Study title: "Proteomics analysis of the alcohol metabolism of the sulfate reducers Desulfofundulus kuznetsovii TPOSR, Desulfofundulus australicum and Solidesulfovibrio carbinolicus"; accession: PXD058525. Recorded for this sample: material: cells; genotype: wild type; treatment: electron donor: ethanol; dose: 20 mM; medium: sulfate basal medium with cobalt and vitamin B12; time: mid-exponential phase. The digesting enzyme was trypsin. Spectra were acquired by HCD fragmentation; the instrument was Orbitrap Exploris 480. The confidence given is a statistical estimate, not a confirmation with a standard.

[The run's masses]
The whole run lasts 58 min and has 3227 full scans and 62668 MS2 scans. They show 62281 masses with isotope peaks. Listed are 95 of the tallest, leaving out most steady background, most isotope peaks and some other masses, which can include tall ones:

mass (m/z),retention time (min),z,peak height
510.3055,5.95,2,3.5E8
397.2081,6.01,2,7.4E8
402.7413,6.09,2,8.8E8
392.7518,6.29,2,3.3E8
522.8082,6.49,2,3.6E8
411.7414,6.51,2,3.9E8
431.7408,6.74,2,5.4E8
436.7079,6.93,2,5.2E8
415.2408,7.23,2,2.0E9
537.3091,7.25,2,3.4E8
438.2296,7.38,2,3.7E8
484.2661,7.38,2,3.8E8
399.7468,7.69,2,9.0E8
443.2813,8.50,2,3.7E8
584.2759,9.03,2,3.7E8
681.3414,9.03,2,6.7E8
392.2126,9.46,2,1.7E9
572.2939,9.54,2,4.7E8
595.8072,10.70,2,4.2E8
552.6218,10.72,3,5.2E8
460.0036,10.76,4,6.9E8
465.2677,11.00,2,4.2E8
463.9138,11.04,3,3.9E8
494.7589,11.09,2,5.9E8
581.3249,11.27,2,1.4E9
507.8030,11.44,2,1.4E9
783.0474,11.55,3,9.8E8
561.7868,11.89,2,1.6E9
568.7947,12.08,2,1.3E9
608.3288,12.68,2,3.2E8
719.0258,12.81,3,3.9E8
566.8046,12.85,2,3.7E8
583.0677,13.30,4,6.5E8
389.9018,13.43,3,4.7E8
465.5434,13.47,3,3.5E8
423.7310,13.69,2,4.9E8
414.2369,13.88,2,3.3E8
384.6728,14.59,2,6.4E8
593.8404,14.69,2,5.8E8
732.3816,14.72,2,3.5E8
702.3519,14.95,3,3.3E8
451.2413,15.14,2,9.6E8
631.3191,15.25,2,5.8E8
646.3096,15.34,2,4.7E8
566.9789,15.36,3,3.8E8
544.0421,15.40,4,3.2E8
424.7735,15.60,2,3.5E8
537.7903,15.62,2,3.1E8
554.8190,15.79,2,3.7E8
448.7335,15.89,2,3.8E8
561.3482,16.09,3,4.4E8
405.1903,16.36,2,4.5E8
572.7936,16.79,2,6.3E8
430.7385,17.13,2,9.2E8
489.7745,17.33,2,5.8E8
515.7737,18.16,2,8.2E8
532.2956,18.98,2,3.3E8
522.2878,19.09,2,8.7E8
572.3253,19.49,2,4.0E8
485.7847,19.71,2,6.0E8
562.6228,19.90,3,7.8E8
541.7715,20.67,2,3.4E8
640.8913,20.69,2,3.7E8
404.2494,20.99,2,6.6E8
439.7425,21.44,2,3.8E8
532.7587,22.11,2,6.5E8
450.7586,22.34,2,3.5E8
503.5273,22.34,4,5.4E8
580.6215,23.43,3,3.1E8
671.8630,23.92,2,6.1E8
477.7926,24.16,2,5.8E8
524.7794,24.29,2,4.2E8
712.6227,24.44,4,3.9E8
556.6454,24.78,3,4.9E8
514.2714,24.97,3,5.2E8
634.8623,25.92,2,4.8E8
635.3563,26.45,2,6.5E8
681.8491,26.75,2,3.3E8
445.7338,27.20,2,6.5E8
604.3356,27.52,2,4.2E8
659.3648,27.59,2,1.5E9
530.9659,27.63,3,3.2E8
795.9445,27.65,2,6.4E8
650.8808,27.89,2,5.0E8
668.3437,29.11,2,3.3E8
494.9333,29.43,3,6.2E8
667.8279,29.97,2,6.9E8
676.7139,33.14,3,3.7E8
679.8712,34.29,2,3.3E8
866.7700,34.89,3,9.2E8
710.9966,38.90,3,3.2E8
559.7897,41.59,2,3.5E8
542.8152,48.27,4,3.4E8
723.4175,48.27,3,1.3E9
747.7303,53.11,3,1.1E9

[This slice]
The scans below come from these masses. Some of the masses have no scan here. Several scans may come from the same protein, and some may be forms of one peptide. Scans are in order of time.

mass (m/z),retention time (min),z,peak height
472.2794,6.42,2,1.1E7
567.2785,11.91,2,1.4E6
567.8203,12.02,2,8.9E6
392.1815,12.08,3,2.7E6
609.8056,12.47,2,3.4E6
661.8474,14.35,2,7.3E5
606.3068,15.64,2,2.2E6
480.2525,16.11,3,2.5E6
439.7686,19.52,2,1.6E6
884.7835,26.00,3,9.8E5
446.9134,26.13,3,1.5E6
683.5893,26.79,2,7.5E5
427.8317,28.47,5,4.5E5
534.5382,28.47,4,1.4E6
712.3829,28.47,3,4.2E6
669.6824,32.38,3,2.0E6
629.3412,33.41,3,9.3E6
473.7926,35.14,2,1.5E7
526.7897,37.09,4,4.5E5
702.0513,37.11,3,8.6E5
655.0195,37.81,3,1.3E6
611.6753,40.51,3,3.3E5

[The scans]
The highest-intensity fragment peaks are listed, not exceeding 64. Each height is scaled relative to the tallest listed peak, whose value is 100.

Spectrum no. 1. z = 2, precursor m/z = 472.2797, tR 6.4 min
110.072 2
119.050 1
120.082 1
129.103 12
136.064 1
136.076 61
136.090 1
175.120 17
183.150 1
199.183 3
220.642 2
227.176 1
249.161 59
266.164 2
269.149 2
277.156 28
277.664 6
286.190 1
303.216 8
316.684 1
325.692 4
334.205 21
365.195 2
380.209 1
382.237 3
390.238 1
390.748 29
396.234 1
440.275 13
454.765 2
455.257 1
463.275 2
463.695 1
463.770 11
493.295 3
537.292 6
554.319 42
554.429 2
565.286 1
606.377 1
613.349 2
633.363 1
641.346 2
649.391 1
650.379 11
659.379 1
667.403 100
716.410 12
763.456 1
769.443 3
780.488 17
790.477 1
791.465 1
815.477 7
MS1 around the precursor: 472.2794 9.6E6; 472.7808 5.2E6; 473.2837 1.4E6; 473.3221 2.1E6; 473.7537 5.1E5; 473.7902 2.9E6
Top hit: YLLNHKR
Estimated confidence: 99%
Other possibilities: -
What each peak is:
m/z 110.072: immonium H
m/z 136.076: immonium Y
m/z 175.120: y1+
m/z 199.183: internal LL-CO
m/z 227.176: internal LL
m/z 249.161: a2+
m/z 266.164: internal HK
m/z 269.149: y4-NH3++
m/z 277.156: b2+
m/z 277.664: y4++
m/z 286.190: y2-NH3+
m/z 303.216: y2+
m/z 325.692: y5-NH3++
m/z 334.205: y5++
m/z 365.195: internal LNH
m/z 380.209: internal NHK
m/z 382.237: y6-NH3++
m/z 390.238: b3+
m/z 390.748: y6++
m/z 440.275: y3+
m/z 463.275: prec-H2O++
m/z 463.770: prec-NH3++
m/z 537.292: y4-NH3+
m/z 554.319: y4+
m/z 613.349: a5+
m/z 641.346: b5+
m/z 650.379: y5-NH3+
m/z 667.403: y5+
m/z 763.456: y6-NH3+
m/z 769.443: b6+
m/z 780.488: y6+

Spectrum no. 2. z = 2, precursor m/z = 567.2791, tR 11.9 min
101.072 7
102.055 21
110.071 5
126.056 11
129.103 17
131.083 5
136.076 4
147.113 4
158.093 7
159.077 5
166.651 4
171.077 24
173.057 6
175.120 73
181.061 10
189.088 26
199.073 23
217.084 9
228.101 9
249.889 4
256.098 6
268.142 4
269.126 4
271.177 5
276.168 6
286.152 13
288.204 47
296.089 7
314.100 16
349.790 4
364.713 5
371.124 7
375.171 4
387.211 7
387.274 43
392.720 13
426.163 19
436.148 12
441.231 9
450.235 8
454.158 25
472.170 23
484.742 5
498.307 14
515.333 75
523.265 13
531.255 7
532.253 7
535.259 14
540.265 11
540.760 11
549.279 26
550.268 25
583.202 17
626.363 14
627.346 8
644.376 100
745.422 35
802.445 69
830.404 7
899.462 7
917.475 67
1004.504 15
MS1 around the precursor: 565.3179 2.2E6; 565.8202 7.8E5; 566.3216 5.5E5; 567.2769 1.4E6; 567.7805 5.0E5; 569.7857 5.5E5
Top hit: ESDGTEQVLR
Estimated confidence: 99%
Other possibilities: -
What each peak is:
m/z 101.072: immonium Q
m/z 102.055: a1+
m/z 131.083: internal GT-CO
m/z 158.093: y1-NH3+
m/z 159.077: internal GT
m/z 173.057: internal DG
m/z 175.120: y1+
m/z 189.088: a2+
m/z 199.073: b2-H2O+
m/z 217.084: b2+
m/z 271.177: y2-NH3+
m/z 288.204: y2+
m/z 314.100: b3-H2O+
m/z 371.124: b4-H2O+
m/z 387.274: y3+
m/z 392.720: y7-H2O++
m/z 450.235: y8-H2O++
m/z 472.170: b5-H2O+
m/z 498.307: y4-NH3+
m/z 515.333: y4+
m/z 626.363: y5-H2O+
m/z 627.346: y5-NH3+
m/z 644.376: y5+
m/z 745.422: y6+
m/z 802.445: y7+
m/z 899.462: y8-H2O+
m/z 917.475: y8+
m/z 1004.504: y9+

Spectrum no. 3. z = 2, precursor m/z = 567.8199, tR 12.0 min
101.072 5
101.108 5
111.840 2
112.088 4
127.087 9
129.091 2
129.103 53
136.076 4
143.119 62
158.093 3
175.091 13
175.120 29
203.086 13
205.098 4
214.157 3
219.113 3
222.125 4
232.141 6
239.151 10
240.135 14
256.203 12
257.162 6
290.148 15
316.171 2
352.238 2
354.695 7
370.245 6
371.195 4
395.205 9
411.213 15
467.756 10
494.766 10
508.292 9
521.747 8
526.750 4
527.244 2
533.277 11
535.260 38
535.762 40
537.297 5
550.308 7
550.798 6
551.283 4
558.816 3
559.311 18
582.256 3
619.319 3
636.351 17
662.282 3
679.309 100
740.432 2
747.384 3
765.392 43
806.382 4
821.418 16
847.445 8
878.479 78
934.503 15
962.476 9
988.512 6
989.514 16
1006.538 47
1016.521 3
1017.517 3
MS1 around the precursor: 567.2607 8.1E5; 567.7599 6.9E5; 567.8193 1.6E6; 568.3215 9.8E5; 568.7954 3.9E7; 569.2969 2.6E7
Top hit: KQIEQLYGR
Estimated confidence: 99%
Other possibilities: -
What each peak is:
m/z 101.072: immonium Q
m/z 101.108: a1+
m/z 112.088: immonium R-NH3
m/z 136.076: immonium Y
m/z 158.093: y1-NH3+
m/z 175.120: y1+
m/z 232.141: y2+
m/z 239.151: b2-H2O+
m/z 240.135: b2-NH3+
m/z 257.162: b2+
m/z 352.238: b3-H2O+
m/z 370.245: b3+
m/z 371.195: internal QIE
m/z 395.205: y3+
m/z 494.766: y8-H2O++
m/z 508.292: y4+
m/z 558.816: prec-H2O++
m/z 559.311: prec-NH3++
m/z 619.319: y5-NH3+
m/z 636.351: y5+
m/z 740.432: b6+
m/z 747.384: y6-H2O+
m/z 765.392: y6+
m/z 878.479: y7+
m/z 989.514: y8-NH3+
m/z 1006.538: y8+

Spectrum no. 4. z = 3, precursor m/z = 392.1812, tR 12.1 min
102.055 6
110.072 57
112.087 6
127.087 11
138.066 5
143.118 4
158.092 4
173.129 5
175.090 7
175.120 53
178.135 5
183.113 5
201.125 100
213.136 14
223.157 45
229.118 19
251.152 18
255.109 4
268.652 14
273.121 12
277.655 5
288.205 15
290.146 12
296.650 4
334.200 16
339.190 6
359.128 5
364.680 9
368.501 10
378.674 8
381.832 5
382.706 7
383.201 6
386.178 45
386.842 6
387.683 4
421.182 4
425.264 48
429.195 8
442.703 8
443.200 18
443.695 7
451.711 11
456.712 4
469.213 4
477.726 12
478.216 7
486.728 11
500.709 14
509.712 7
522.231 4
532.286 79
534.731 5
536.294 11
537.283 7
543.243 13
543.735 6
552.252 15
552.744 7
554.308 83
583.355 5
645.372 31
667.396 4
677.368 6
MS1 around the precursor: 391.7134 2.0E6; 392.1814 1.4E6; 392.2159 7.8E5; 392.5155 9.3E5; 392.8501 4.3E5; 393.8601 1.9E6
Top hit: none found

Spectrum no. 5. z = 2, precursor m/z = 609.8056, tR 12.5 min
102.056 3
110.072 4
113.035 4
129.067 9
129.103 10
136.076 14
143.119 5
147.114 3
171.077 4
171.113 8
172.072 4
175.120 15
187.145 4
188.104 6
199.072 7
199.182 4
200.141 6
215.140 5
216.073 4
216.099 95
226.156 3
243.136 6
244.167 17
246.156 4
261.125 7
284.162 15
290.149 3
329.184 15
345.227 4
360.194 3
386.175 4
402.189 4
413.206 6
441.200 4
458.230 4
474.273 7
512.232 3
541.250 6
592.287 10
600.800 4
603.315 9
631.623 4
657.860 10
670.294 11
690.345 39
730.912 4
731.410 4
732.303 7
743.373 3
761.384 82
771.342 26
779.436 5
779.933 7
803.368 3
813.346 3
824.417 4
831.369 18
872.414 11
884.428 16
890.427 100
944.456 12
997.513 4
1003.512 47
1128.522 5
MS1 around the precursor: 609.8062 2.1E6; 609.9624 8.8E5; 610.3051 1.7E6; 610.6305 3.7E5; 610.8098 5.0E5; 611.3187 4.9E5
Top hit: TNIEASEEVAR
Estimated confidence: 99%
Other possibilities: -
What each peak is:
m/z 102.056: immonium E
m/z 143.119: internal VA-CO
m/z 171.113: internal VA
m/z 175.120: y1+
m/z 188.104: a2+
m/z 199.072: b2-NH3+
m/z 215.140: internal IE-CO
m/z 216.099: b2+
m/z 243.136: internal IE
m/z 246.156: y2+
m/z 329.184: b3+
m/z 345.227: y3+
m/z 441.200: b4-NH3+
m/z 458.230: b4+
m/z 474.273: y4+
m/z 600.800: prec-H2O++
m/z 603.315: y5+
m/z 690.345: y6+
m/z 743.373: y7-H2O+
m/z 761.384: y7+
m/z 872.414: y8-H2O+
m/z 890.427: y8+
m/z 1003.512: y9+
Another precursor seems to contribute: YGSGHTEVILTENHDR (3+, m/z 609.96): y2+ 290.149, y4+ 541.250, y5+ 670.294, b7+ 732.303, y6+ 771.342, b8+ 831.369, y7+ 884.428, b9+ 944.456, y8+ 997.513

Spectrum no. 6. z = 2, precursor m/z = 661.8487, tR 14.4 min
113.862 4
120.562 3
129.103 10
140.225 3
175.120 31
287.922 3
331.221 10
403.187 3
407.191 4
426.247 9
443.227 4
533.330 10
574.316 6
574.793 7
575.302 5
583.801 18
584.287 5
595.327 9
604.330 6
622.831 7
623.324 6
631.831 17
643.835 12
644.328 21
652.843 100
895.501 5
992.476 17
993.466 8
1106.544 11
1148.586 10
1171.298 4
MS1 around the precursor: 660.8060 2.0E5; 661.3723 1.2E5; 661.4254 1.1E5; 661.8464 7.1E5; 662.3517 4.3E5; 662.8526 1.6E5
Top hit: unknown

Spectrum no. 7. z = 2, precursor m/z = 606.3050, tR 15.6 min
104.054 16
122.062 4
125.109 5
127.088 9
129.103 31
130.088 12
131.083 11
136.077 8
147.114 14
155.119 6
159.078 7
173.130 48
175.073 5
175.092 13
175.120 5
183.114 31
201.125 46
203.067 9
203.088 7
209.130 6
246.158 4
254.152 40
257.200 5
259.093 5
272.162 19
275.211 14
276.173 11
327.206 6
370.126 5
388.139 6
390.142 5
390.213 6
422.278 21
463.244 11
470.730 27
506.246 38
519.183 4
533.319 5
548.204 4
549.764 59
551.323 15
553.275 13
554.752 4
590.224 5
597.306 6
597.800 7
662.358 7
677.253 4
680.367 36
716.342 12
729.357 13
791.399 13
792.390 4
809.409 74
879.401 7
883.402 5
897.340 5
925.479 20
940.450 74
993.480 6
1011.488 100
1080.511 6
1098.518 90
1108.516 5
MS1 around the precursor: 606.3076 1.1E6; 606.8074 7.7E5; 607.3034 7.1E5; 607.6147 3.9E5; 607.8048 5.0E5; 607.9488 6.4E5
Top hit: LSAMEEEFKK
Estimated confidence: 99%
Other possibilities: -
What each peak is:
m/z 104.054: immonium M
m/z 129.103: y1-H2O+
m/z 130.088: y1-NH3+
m/z 131.083: internal SA-CO
m/z 147.114: y1+
m/z 159.078: internal SA
m/z 173.130: a2+
m/z 175.092: internal AM-CO
m/z 183.114: b2-H2O+
m/z 201.125: b2+
m/z 203.088: internal AM
m/z 254.152: b3-H2O+
m/z 257.200: y2-H2O+
m/z 259.093: internal EE
m/z 272.162: b3+
m/z 275.211: y2+
m/z 276.173: internal FK
m/z 370.126: internal EEE-H2O
m/z 388.139: internal EEE
m/z 422.278: y3+
m/z 470.730: y7++
m/z 506.246: y8++
m/z 533.319: y4-H2O+
m/z 549.764: y9++
m/z 551.323: y4+
m/z 597.306: prec-H2O++
m/z 597.800: prec-NH3++
m/z 662.358: y5-H2O+
m/z 680.367: y5+
m/z 791.399: y6-H2O+
m/z 792.390: y6-NH3+
m/z 809.409: y6+
m/z 940.450: y7+
m/z 993.480: y8-H2O+
m/z 1011.488: y8+
m/z 1080.511: y9-H2O+
m/z 1098.518: y9+

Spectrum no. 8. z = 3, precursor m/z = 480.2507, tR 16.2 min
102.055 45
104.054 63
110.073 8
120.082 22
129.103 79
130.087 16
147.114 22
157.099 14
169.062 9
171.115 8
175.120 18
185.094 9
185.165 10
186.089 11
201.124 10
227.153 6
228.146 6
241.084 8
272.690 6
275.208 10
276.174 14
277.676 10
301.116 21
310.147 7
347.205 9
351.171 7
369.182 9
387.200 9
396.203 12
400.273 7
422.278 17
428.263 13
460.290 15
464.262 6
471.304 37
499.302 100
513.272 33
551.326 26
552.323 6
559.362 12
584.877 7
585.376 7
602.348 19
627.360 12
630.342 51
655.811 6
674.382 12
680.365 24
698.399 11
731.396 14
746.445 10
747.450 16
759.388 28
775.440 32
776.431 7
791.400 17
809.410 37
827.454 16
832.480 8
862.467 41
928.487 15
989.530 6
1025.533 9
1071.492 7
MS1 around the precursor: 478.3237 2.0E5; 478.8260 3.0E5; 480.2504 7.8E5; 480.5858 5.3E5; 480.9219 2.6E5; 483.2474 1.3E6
Compared with scan 7, the neutral mass is about 227.13 Da heavier. Shared peaks include that scan's y1+, y2+, y3+, y4+, y5+ and y6+. Moved by the same mass: that scan's b2+ to 428.263 (b4+ here), b3+ to 499.302 (b5+ here).
Top hit: ARLSAMEEEFKK
Estimated confidence: 90%
Other possibilities: -
What each peak is:
m/z 102.055: immonium E
m/z 104.054: immonium M
m/z 120.082: immonium F
m/z 129.103: y1-H2O+
m/z 130.087: y1-NH3+
m/z 147.114: y1+
m/z 201.124: internal LS
m/z 228.146: b2+
m/z 275.208: y2+
m/z 276.174: internal FK
m/z 396.203: y6-H2O++
m/z 422.278: y3+
m/z 428.263: b4+
m/z 471.304: a5+
m/z 499.302: b5+
m/z 551.326: y4+
m/z 602.348: a6+
m/z 630.342: b6+
m/z 680.365: y5+
m/z 731.396: a7+
m/z 759.388: b7+
m/z 791.400: y6-H2O+
m/z 809.410: y6+

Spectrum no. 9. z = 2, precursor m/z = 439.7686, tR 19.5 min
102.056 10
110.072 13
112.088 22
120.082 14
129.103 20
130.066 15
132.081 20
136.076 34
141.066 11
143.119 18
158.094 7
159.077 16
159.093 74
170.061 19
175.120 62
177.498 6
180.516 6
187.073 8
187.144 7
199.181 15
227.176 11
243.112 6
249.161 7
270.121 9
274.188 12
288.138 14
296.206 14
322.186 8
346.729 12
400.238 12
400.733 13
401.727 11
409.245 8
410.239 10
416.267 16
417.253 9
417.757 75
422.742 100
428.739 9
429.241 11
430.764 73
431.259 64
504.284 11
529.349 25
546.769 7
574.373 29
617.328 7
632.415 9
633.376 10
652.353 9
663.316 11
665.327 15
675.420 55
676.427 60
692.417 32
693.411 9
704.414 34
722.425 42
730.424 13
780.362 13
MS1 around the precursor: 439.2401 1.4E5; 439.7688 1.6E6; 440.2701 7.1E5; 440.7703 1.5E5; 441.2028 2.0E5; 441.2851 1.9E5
Top hit: unidentified

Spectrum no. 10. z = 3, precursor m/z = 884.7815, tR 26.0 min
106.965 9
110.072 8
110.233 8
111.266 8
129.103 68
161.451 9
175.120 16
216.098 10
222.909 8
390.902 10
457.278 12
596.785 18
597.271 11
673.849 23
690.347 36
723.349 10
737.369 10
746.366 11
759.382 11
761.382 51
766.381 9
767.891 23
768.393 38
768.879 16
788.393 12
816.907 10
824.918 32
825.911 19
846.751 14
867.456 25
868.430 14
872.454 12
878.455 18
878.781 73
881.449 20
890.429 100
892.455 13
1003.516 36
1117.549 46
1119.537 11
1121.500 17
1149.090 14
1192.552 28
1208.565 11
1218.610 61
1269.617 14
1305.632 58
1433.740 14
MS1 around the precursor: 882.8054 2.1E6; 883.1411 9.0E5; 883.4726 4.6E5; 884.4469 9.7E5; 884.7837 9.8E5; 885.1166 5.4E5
Top hit: IGGESNFREMALKTNIEASEEVAR with an M+1 precursor
Estimated confidence: 90%
Other possibilities: -
What each peak is:
m/z 175.120: y1+
m/z 216.098: internal TN
m/z 457.278: internal LKTN
m/z 596.785: b11++
m/z 673.849: y12++
m/z 690.347: y6+
m/z 759.382: b14-NH3++
m/z 761.382: y7+
m/z 767.891: b14++
m/z 768.393: b14++ M+1
m/z 824.918: b15++
m/z 846.751: y23+++
m/z 872.454: b16-H2O++
m/z 878.455: prec-H2O+++
m/z 878.781: prec-NH3+++
m/z 881.449: b16++
m/z 890.429: y8+
m/z 1003.516: y9+
m/z 1117.549: y10+
m/z 1121.500: b10+
m/z 1192.552: b11+
m/z 1218.610: y11+
m/z 1269.617: y23++
m/z 1305.632: b12+
m/z 1433.740: b13+

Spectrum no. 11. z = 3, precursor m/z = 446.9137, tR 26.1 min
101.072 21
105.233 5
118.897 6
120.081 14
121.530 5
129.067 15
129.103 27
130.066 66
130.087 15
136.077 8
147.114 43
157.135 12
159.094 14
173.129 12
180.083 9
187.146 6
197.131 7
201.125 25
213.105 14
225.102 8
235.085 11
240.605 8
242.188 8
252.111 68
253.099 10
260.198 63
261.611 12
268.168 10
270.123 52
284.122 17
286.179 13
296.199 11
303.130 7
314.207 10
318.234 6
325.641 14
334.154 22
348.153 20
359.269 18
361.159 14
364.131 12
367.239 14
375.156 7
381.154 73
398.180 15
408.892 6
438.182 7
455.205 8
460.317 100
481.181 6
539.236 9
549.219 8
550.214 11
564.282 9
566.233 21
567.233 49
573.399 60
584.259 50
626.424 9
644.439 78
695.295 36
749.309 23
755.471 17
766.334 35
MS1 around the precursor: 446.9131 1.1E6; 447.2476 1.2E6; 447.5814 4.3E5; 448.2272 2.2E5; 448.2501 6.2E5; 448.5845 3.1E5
Top hit: NHEWQALTVLK
Estimated confidence: 99%
Other possibilities: -
What each peak is:
m/z 101.072: immonium Q
m/z 129.103: y1-H2O+
m/z 130.087: y1-NH3+
m/z 147.114: y1+
m/z 159.094: immonium W
m/z 173.129: internal TV-CO
m/z 201.125: internal TV
m/z 235.085: b2-NH3+
m/z 242.188: y2-H2O+
m/z 252.111: b2+
m/z 260.198: y2+
m/z 268.168: internal ALT-H2O
m/z 284.122: b4++
m/z 286.179: internal ALT
m/z 314.207: y6-NH3++
m/z 348.153: b5++
m/z 359.269: y3+
m/z 364.131: b3-NH3+
m/z 375.156: b6-NH3++
m/z 381.154: b3+
m/z 460.317: y4+
m/z 539.236: a4+
m/z 549.219: b4-H2O+
m/z 550.214: b4-NH3+
m/z 567.233: b4+
m/z 573.399: y5+
m/z 626.424: y6-H2O+
m/z 644.439: y6+
m/z 695.295: b5+
m/z 749.309: b6-NH3+
m/z 755.471: y7-NH3+
m/z 766.334: b6+

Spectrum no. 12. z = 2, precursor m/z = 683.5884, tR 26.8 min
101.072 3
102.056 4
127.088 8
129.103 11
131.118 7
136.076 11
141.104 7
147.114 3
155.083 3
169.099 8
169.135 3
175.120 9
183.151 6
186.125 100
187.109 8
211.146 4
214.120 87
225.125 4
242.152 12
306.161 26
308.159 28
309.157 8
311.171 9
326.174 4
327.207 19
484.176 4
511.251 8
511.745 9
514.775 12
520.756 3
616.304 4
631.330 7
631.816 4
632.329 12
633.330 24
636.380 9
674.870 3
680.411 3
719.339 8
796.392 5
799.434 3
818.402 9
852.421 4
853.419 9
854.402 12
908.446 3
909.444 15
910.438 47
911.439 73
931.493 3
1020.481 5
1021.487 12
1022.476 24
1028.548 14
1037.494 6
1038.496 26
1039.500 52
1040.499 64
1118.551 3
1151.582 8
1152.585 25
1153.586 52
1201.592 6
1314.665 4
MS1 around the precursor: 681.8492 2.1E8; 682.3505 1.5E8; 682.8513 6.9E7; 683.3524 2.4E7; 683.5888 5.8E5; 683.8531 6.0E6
Top hit: no peptide assigned

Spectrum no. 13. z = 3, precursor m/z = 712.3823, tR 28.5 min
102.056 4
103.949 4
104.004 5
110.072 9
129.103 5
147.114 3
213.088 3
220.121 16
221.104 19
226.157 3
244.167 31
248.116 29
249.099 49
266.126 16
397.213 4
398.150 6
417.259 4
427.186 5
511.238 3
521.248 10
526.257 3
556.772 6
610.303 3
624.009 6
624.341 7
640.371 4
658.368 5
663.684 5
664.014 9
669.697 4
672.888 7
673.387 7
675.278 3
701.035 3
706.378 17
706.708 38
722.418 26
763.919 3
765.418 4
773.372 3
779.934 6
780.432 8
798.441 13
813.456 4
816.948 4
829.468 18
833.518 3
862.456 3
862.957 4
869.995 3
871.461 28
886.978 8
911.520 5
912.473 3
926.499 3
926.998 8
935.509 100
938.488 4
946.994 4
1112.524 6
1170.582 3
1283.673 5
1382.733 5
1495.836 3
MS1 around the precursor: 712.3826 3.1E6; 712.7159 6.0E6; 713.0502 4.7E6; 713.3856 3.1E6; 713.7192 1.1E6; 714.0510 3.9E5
Top hit: QHPDVDVPLWDRFNLRK
Estimated confidence: 99%
Other possibilities: -
What each peak is:
m/z 110.072: immonium H
m/z 129.103: y1-H2O+
m/z 147.114: y1+
m/z 213.088: internal PD
m/z 248.116: b2-H2O+
m/z 249.099: b2-NH3+
m/z 266.126: b2+
m/z 417.259: y6++
m/z 427.186: internal PDVD
m/z 526.257: internal PDVDV
m/z 624.009: y15+++
m/z 624.341: y15+++ M+1
m/z 669.697: y16+++
m/z 672.888: y10++
m/z 673.387: y10++ M+1
m/z 675.278: b6-NH3+
m/z 706.378: prec-H2O+++
m/z 706.708: prec-NH3+++
m/z 722.418: y11++
m/z 773.372: b7-H2O+
m/z 779.934: y12++
m/z 780.432: y12++ M+1
m/z 829.468: y13++
m/z 833.518: y6+
m/z 886.978: y14++
m/z 926.499: y15-H2O++
m/z 926.998: y15-NH3++
m/z 935.509: y15++
m/z 1170.582: b10-NH3+
Another precursor seems to contribute: GAAGDKSPVEEALIGTPIADPK (3+, m/z 712.72): y2+ 244.167, y6+ 640.371, y8+ 798.441, y9+ 911.520, b12+ 1112.524

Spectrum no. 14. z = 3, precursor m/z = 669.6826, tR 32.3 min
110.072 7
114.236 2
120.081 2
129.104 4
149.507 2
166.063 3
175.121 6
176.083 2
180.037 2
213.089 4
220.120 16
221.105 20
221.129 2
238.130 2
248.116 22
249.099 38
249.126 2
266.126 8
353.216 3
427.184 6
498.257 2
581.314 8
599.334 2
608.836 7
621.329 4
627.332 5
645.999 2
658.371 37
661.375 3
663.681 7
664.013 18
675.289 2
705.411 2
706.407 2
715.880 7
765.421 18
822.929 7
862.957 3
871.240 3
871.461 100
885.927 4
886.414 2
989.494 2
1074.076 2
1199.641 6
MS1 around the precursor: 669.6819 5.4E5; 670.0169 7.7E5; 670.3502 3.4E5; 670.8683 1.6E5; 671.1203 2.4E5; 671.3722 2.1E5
Against scan 13, the neutral mass is about 128.10 Da lighter. The peaks in common include that scan's b2+. Moved by the same mass, divided by the ion's charge: scan 13's y6+ to 705.411 (y5+ here), y6++ to 353.216 (y5++ here), y10++ to 608.836 (y9++ here), y11++ to 658.371 (y10++ here), y12++ to 715.880 (y11++ here).
Top hit: QHPDVDVPLWDRFNLR
Estimated confidence: 99%
Other possibilities: -
What each peak is:
m/z 110.072: immonium H
m/z 120.081: immonium F
m/z 175.121: y1+
m/z 213.089: internal PD
m/z 238.130: a2+
m/z 248.116: b2-H2O+
m/z 249.099: b2-NH3+
m/z 266.126: b2+
m/z 353.216: y5++
m/z 427.184: internal PDVD
m/z 608.836: y9++
m/z 658.371: y10++
m/z 663.681: prec-H2O+++
m/z 664.013: prec-NH3+++
m/z 675.289: b6-NH3+
m/z 705.411: y5+
m/z 715.880: y11++
m/z 765.421: y12++
m/z 822.929: y13++
m/z 862.957: y14-NH3++
m/z 871.461: y14++
m/z 989.494: y7-NH3+
m/z 1199.641: y9-NH3+

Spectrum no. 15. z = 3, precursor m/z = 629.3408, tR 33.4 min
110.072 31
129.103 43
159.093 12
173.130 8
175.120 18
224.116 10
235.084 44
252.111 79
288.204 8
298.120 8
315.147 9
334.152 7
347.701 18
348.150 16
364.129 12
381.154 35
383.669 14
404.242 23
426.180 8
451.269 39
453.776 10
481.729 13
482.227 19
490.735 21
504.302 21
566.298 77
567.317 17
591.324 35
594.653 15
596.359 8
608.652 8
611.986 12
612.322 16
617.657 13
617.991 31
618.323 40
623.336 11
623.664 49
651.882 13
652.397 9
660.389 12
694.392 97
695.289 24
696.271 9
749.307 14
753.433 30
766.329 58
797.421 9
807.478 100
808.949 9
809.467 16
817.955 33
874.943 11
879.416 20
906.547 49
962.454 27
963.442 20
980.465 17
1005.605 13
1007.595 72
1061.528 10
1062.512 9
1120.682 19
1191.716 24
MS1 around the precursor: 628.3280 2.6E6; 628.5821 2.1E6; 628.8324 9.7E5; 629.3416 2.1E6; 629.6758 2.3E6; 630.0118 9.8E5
Relative to scan 11, the neutral mass is about 547.28 Da heavier. Shared peaks include scan 11's b2+, b3+, b5+, b5++ and b6+. Shifted by that mass: scan 11's y1+ to 694.392 (y5+ here), y2+ to 807.478 (y6+ here), y3+ to 906.547 (y7+ here), y4+ to 1007.595 (y8+ here), y5+ to 1120.682 (y9+ here).
Top hit: NHEWQALTVLKDIYR
Estimated confidence: 99%
Other possibilities: -
What each peak is:
m/z 110.072: immonium H
m/z 159.093: immonium W
m/z 175.120: y1+
m/z 224.116: a2+
m/z 235.084: b2-NH3+
m/z 252.111: b2+
m/z 315.147: internal WQ
m/z 347.701: y5++
m/z 348.150: b5++
m/z 364.129: b3-NH3+
m/z 381.154: b3+
m/z 383.669: b6++
m/z 404.242: y6++
m/z 451.269: y3+
m/z 453.776: y7++
m/z 481.729: b8-H2O++
m/z 482.227: b8-NH3++
m/z 490.735: b8++
m/z 504.302: y8++
m/z 566.298: y4+
m/z 591.324: y14+++
m/z 596.359: y10++
m/z 623.336: prec-H2O+++
m/z 623.664: prec-NH3+++
m/z 651.882: y11-NH3++
m/z 660.389: y11++
m/z 694.392: y5+
m/z 695.289: b5+
m/z 749.307: b6-NH3+
m/z 753.433: y12++
m/z 766.329: b6+
m/z 807.478: y6+
m/z 808.949: y13-H2O++
m/z 817.955: y13++
m/z 879.416: b7+
m/z 906.547: y7+
m/z 962.454: b8-H2O+
m/z 963.442: b8-NH3+
m/z 980.465: b8+
m/z 1007.595: y8+
m/z 1061.528: b9-H2O+
m/z 1062.512: b9-NH3+
m/z 1120.682: y9+
m/z 1191.716: y10+

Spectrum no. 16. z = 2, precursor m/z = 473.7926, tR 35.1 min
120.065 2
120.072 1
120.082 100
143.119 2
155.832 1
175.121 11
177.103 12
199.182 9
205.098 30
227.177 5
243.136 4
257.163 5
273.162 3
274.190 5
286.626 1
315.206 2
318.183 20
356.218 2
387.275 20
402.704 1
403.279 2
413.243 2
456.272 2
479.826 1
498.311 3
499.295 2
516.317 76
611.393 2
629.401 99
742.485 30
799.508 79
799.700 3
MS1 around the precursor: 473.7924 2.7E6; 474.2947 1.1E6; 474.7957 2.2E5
Top hit: FGLLEIVR
Estimated confidence: 99%
Other possibilities: -
What each peak is:
m/z 120.082: immonium F
m/z 175.121: y1+
m/z 177.103: a2+
m/z 199.182: internal LL-CO
m/z 205.098: b2+
m/z 227.177: internal LL
m/z 243.136: internal LE
m/z 257.163: y2-NH3+
m/z 274.190: y2+
m/z 315.206: y5++
m/z 318.183: b3+
m/z 356.218: internal LLE
m/z 387.275: y3+
m/z 413.243: internal GLLE
m/z 498.311: y4-H2O+
m/z 499.295: y4-NH3+
m/z 516.317: y4+
m/z 611.393: y5-H2O+
m/z 629.401: y5+
m/z 742.485: y6+
m/z 799.508: y7+

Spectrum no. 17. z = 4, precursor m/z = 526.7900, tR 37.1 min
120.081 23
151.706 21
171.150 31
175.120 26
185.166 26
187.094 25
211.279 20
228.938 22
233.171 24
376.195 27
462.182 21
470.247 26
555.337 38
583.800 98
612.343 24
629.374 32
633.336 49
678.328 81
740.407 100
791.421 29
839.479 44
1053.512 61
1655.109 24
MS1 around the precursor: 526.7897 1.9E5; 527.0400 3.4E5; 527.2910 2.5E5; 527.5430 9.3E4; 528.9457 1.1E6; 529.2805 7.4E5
Top hit: LRDIGGQVVIDFIEMKDR
Estimated confidence: 90%
Other possibilities: -
What each peak is:
m/z 120.081: immonium F
m/z 175.120: y1+
m/z 583.800: y9++
m/z 633.336: y10++
m/z 678.328: y5+
m/z 740.407: b7+
m/z 791.421: y6+
m/z 839.479: b8+
m/z 1053.512: y8+

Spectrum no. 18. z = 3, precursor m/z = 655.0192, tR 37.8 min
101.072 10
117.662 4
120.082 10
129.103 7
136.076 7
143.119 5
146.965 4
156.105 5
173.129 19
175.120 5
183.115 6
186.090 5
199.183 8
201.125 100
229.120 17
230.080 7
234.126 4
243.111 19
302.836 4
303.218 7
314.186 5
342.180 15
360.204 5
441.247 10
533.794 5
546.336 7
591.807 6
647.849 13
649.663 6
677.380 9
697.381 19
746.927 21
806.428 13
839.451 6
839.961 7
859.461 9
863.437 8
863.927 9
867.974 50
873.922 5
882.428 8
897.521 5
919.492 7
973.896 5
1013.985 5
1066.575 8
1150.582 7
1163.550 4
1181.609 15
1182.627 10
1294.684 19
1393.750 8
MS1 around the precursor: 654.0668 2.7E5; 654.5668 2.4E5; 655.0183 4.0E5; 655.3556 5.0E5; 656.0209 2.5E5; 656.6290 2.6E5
Top hit: DIGGQVVIDFIEMKDRK
Estimated confidence: 99%
Other possibilities: -
What each peak is:
m/z 101.072: immonium Q
m/z 120.082: immonium F
m/z 129.103: y1-H2O+
m/z 186.090: internal GQ
m/z 201.125: a2+
m/z 229.120: b2+
m/z 243.111: internal GGQ
m/z 303.218: y2+
m/z 342.180: internal GGQV
m/z 533.794: y8++
m/z 546.336: y4+
m/z 647.849: y10++
m/z 677.380: y5+
m/z 697.381: y11++
m/z 746.927: y12++
m/z 806.428: y6+
m/z 839.451: y14++
m/z 859.461: y15-NH3++
m/z 867.974: y15++
m/z 919.492: y7+
m/z 1066.575: y8+
m/z 1181.609: y9+
m/z 1294.684: y10+
m/z 1393.750: y11+

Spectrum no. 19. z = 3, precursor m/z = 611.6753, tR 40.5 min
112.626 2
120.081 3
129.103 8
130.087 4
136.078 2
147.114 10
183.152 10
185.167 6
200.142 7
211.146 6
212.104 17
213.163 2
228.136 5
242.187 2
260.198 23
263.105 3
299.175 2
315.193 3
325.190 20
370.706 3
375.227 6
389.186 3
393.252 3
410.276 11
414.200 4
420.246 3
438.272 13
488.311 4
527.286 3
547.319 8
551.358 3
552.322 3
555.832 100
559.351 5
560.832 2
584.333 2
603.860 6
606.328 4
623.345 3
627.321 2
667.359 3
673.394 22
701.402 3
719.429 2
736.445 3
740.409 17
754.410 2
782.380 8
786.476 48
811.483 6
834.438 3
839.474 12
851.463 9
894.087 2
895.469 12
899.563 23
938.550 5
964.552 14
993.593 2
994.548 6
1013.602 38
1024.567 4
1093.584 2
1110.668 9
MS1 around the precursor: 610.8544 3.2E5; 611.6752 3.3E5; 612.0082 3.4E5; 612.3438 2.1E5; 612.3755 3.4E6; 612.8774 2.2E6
Compared with scan 17, the neutral mass is about 271.13 Da lighter. Recurring here: that scan's b7+ and b8+. Moved by the same mass: scan 17's y8+ to 782.380 (y6+ here).
Top hit: LRDIGGQVVIDFIEMK
Estimated confidence: 90%
Other possibilities: -
What each peak is:
m/z 120.081: immonium F
m/z 129.103: y1-H2O+
m/z 130.087: y1-NH3+
m/z 147.114: y1+
m/z 370.706: b7++
m/z 389.186: y3-H2O+
m/z 420.246: b8++
m/z 667.359: y5+
m/z 740.409: b7+
m/z 782.380: y6+
m/z 811.483: a8+
m/z 839.474: b8+
m/z 851.463: y15-H2O++
m/z 895.469: y7+
m/z 938.550: b9+
m/z 994.548: y8+
m/z 1093.584: y9+
Another precursor seems to contribute: LPNILNALDIK (2+, m/z 612.38): b2+ 211.146, y2+ 260.198, b3+ 325.190, y3+ 375.227, b4+ 438.272, y4+ 488.311, b5+ 551.358, y5+ 559.351, y6+ 673.394, b7+ 736.445, y7+ 786.476, y8+ 899.563, b9+ 964.552, y9+ 1013.602

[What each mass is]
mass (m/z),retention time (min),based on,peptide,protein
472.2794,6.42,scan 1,YLLNHKR,Ribonuclease G (A0A4P6I5T2)
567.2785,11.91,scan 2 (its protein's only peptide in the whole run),ESDGTEQVLR,cysQ (rests on one peptide)
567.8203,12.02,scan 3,KQIEQLYGR,Ribonuclease G (A0A4P6I5T2)
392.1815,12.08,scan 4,unknown,-
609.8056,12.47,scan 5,TNIEASEEVAR,Ribonuclease G (A0A4P6I5T2)
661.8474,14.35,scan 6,unknown,-
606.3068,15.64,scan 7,LSAMEEEFKK,Ribonuclease G (A0A4P6I5T2)
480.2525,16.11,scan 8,ARLSAMEEEFKK,Ribonuclease G (A0A4P6I5T2)
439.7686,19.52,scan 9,unknown,-
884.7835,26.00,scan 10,IGGESNFREMALKTNIEASEEVAR with an M+1 precursor,Ribonuclease G (A0A4P6I5T2)
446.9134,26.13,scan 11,NHEWQALTVLK,Ribonuclease G (A0A4P6I5T2)
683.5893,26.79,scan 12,unknown,-
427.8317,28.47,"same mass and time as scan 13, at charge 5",QHPDVDVPLWDRFNLRK,Ribonuclease G (A0A4P6I5T2)
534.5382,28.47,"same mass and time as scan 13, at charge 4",QHPDVDVPLWDRFNLRK,Ribonuclease G (A0A4P6I5T2)
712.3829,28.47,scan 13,QHPDVDVPLWDRFNLRK,Ribonuclease G (A0A4P6I5T2)
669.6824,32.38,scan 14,QHPDVDVPLWDRFNLR,Ribonuclease G (A0A4P6I5T2)
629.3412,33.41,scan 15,NHEWQALTVLKDIYR,Ribonuclease G (A0A4P6I5T2)
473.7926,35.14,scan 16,FGLLEIVR,Ribonuclease G (A0A4P6I5T2)
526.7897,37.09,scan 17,LRDIGGQVVIDFIEMKDR,Ribonuclease G (A0A4P6I5T2)
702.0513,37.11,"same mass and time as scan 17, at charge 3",LRDIGGQVVIDFIEMKDR,Ribonuclease G (A0A4P6I5T2)
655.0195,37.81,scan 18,DIGGQVVIDFIEMKDRK,Ribonuclease G (A0A4P6I5T2)
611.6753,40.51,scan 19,LRDIGGQVVIDFIEMK,Ribonuclease G (A0A4P6I5T2)

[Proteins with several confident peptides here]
- Scans 1, 3, 5, 7, 8, 10, 11, 13, 14, 15, 16, 17, 18 and 19: 14 peptides of Ribonuclease G (C3Y92_07700, A0A4P6I5T2, Solidesulfovibrio carbinolicus). These scans cover residues 268-292, 320-343, 347-365, 393-400, 426-440 and 462-480 of its 487 residues.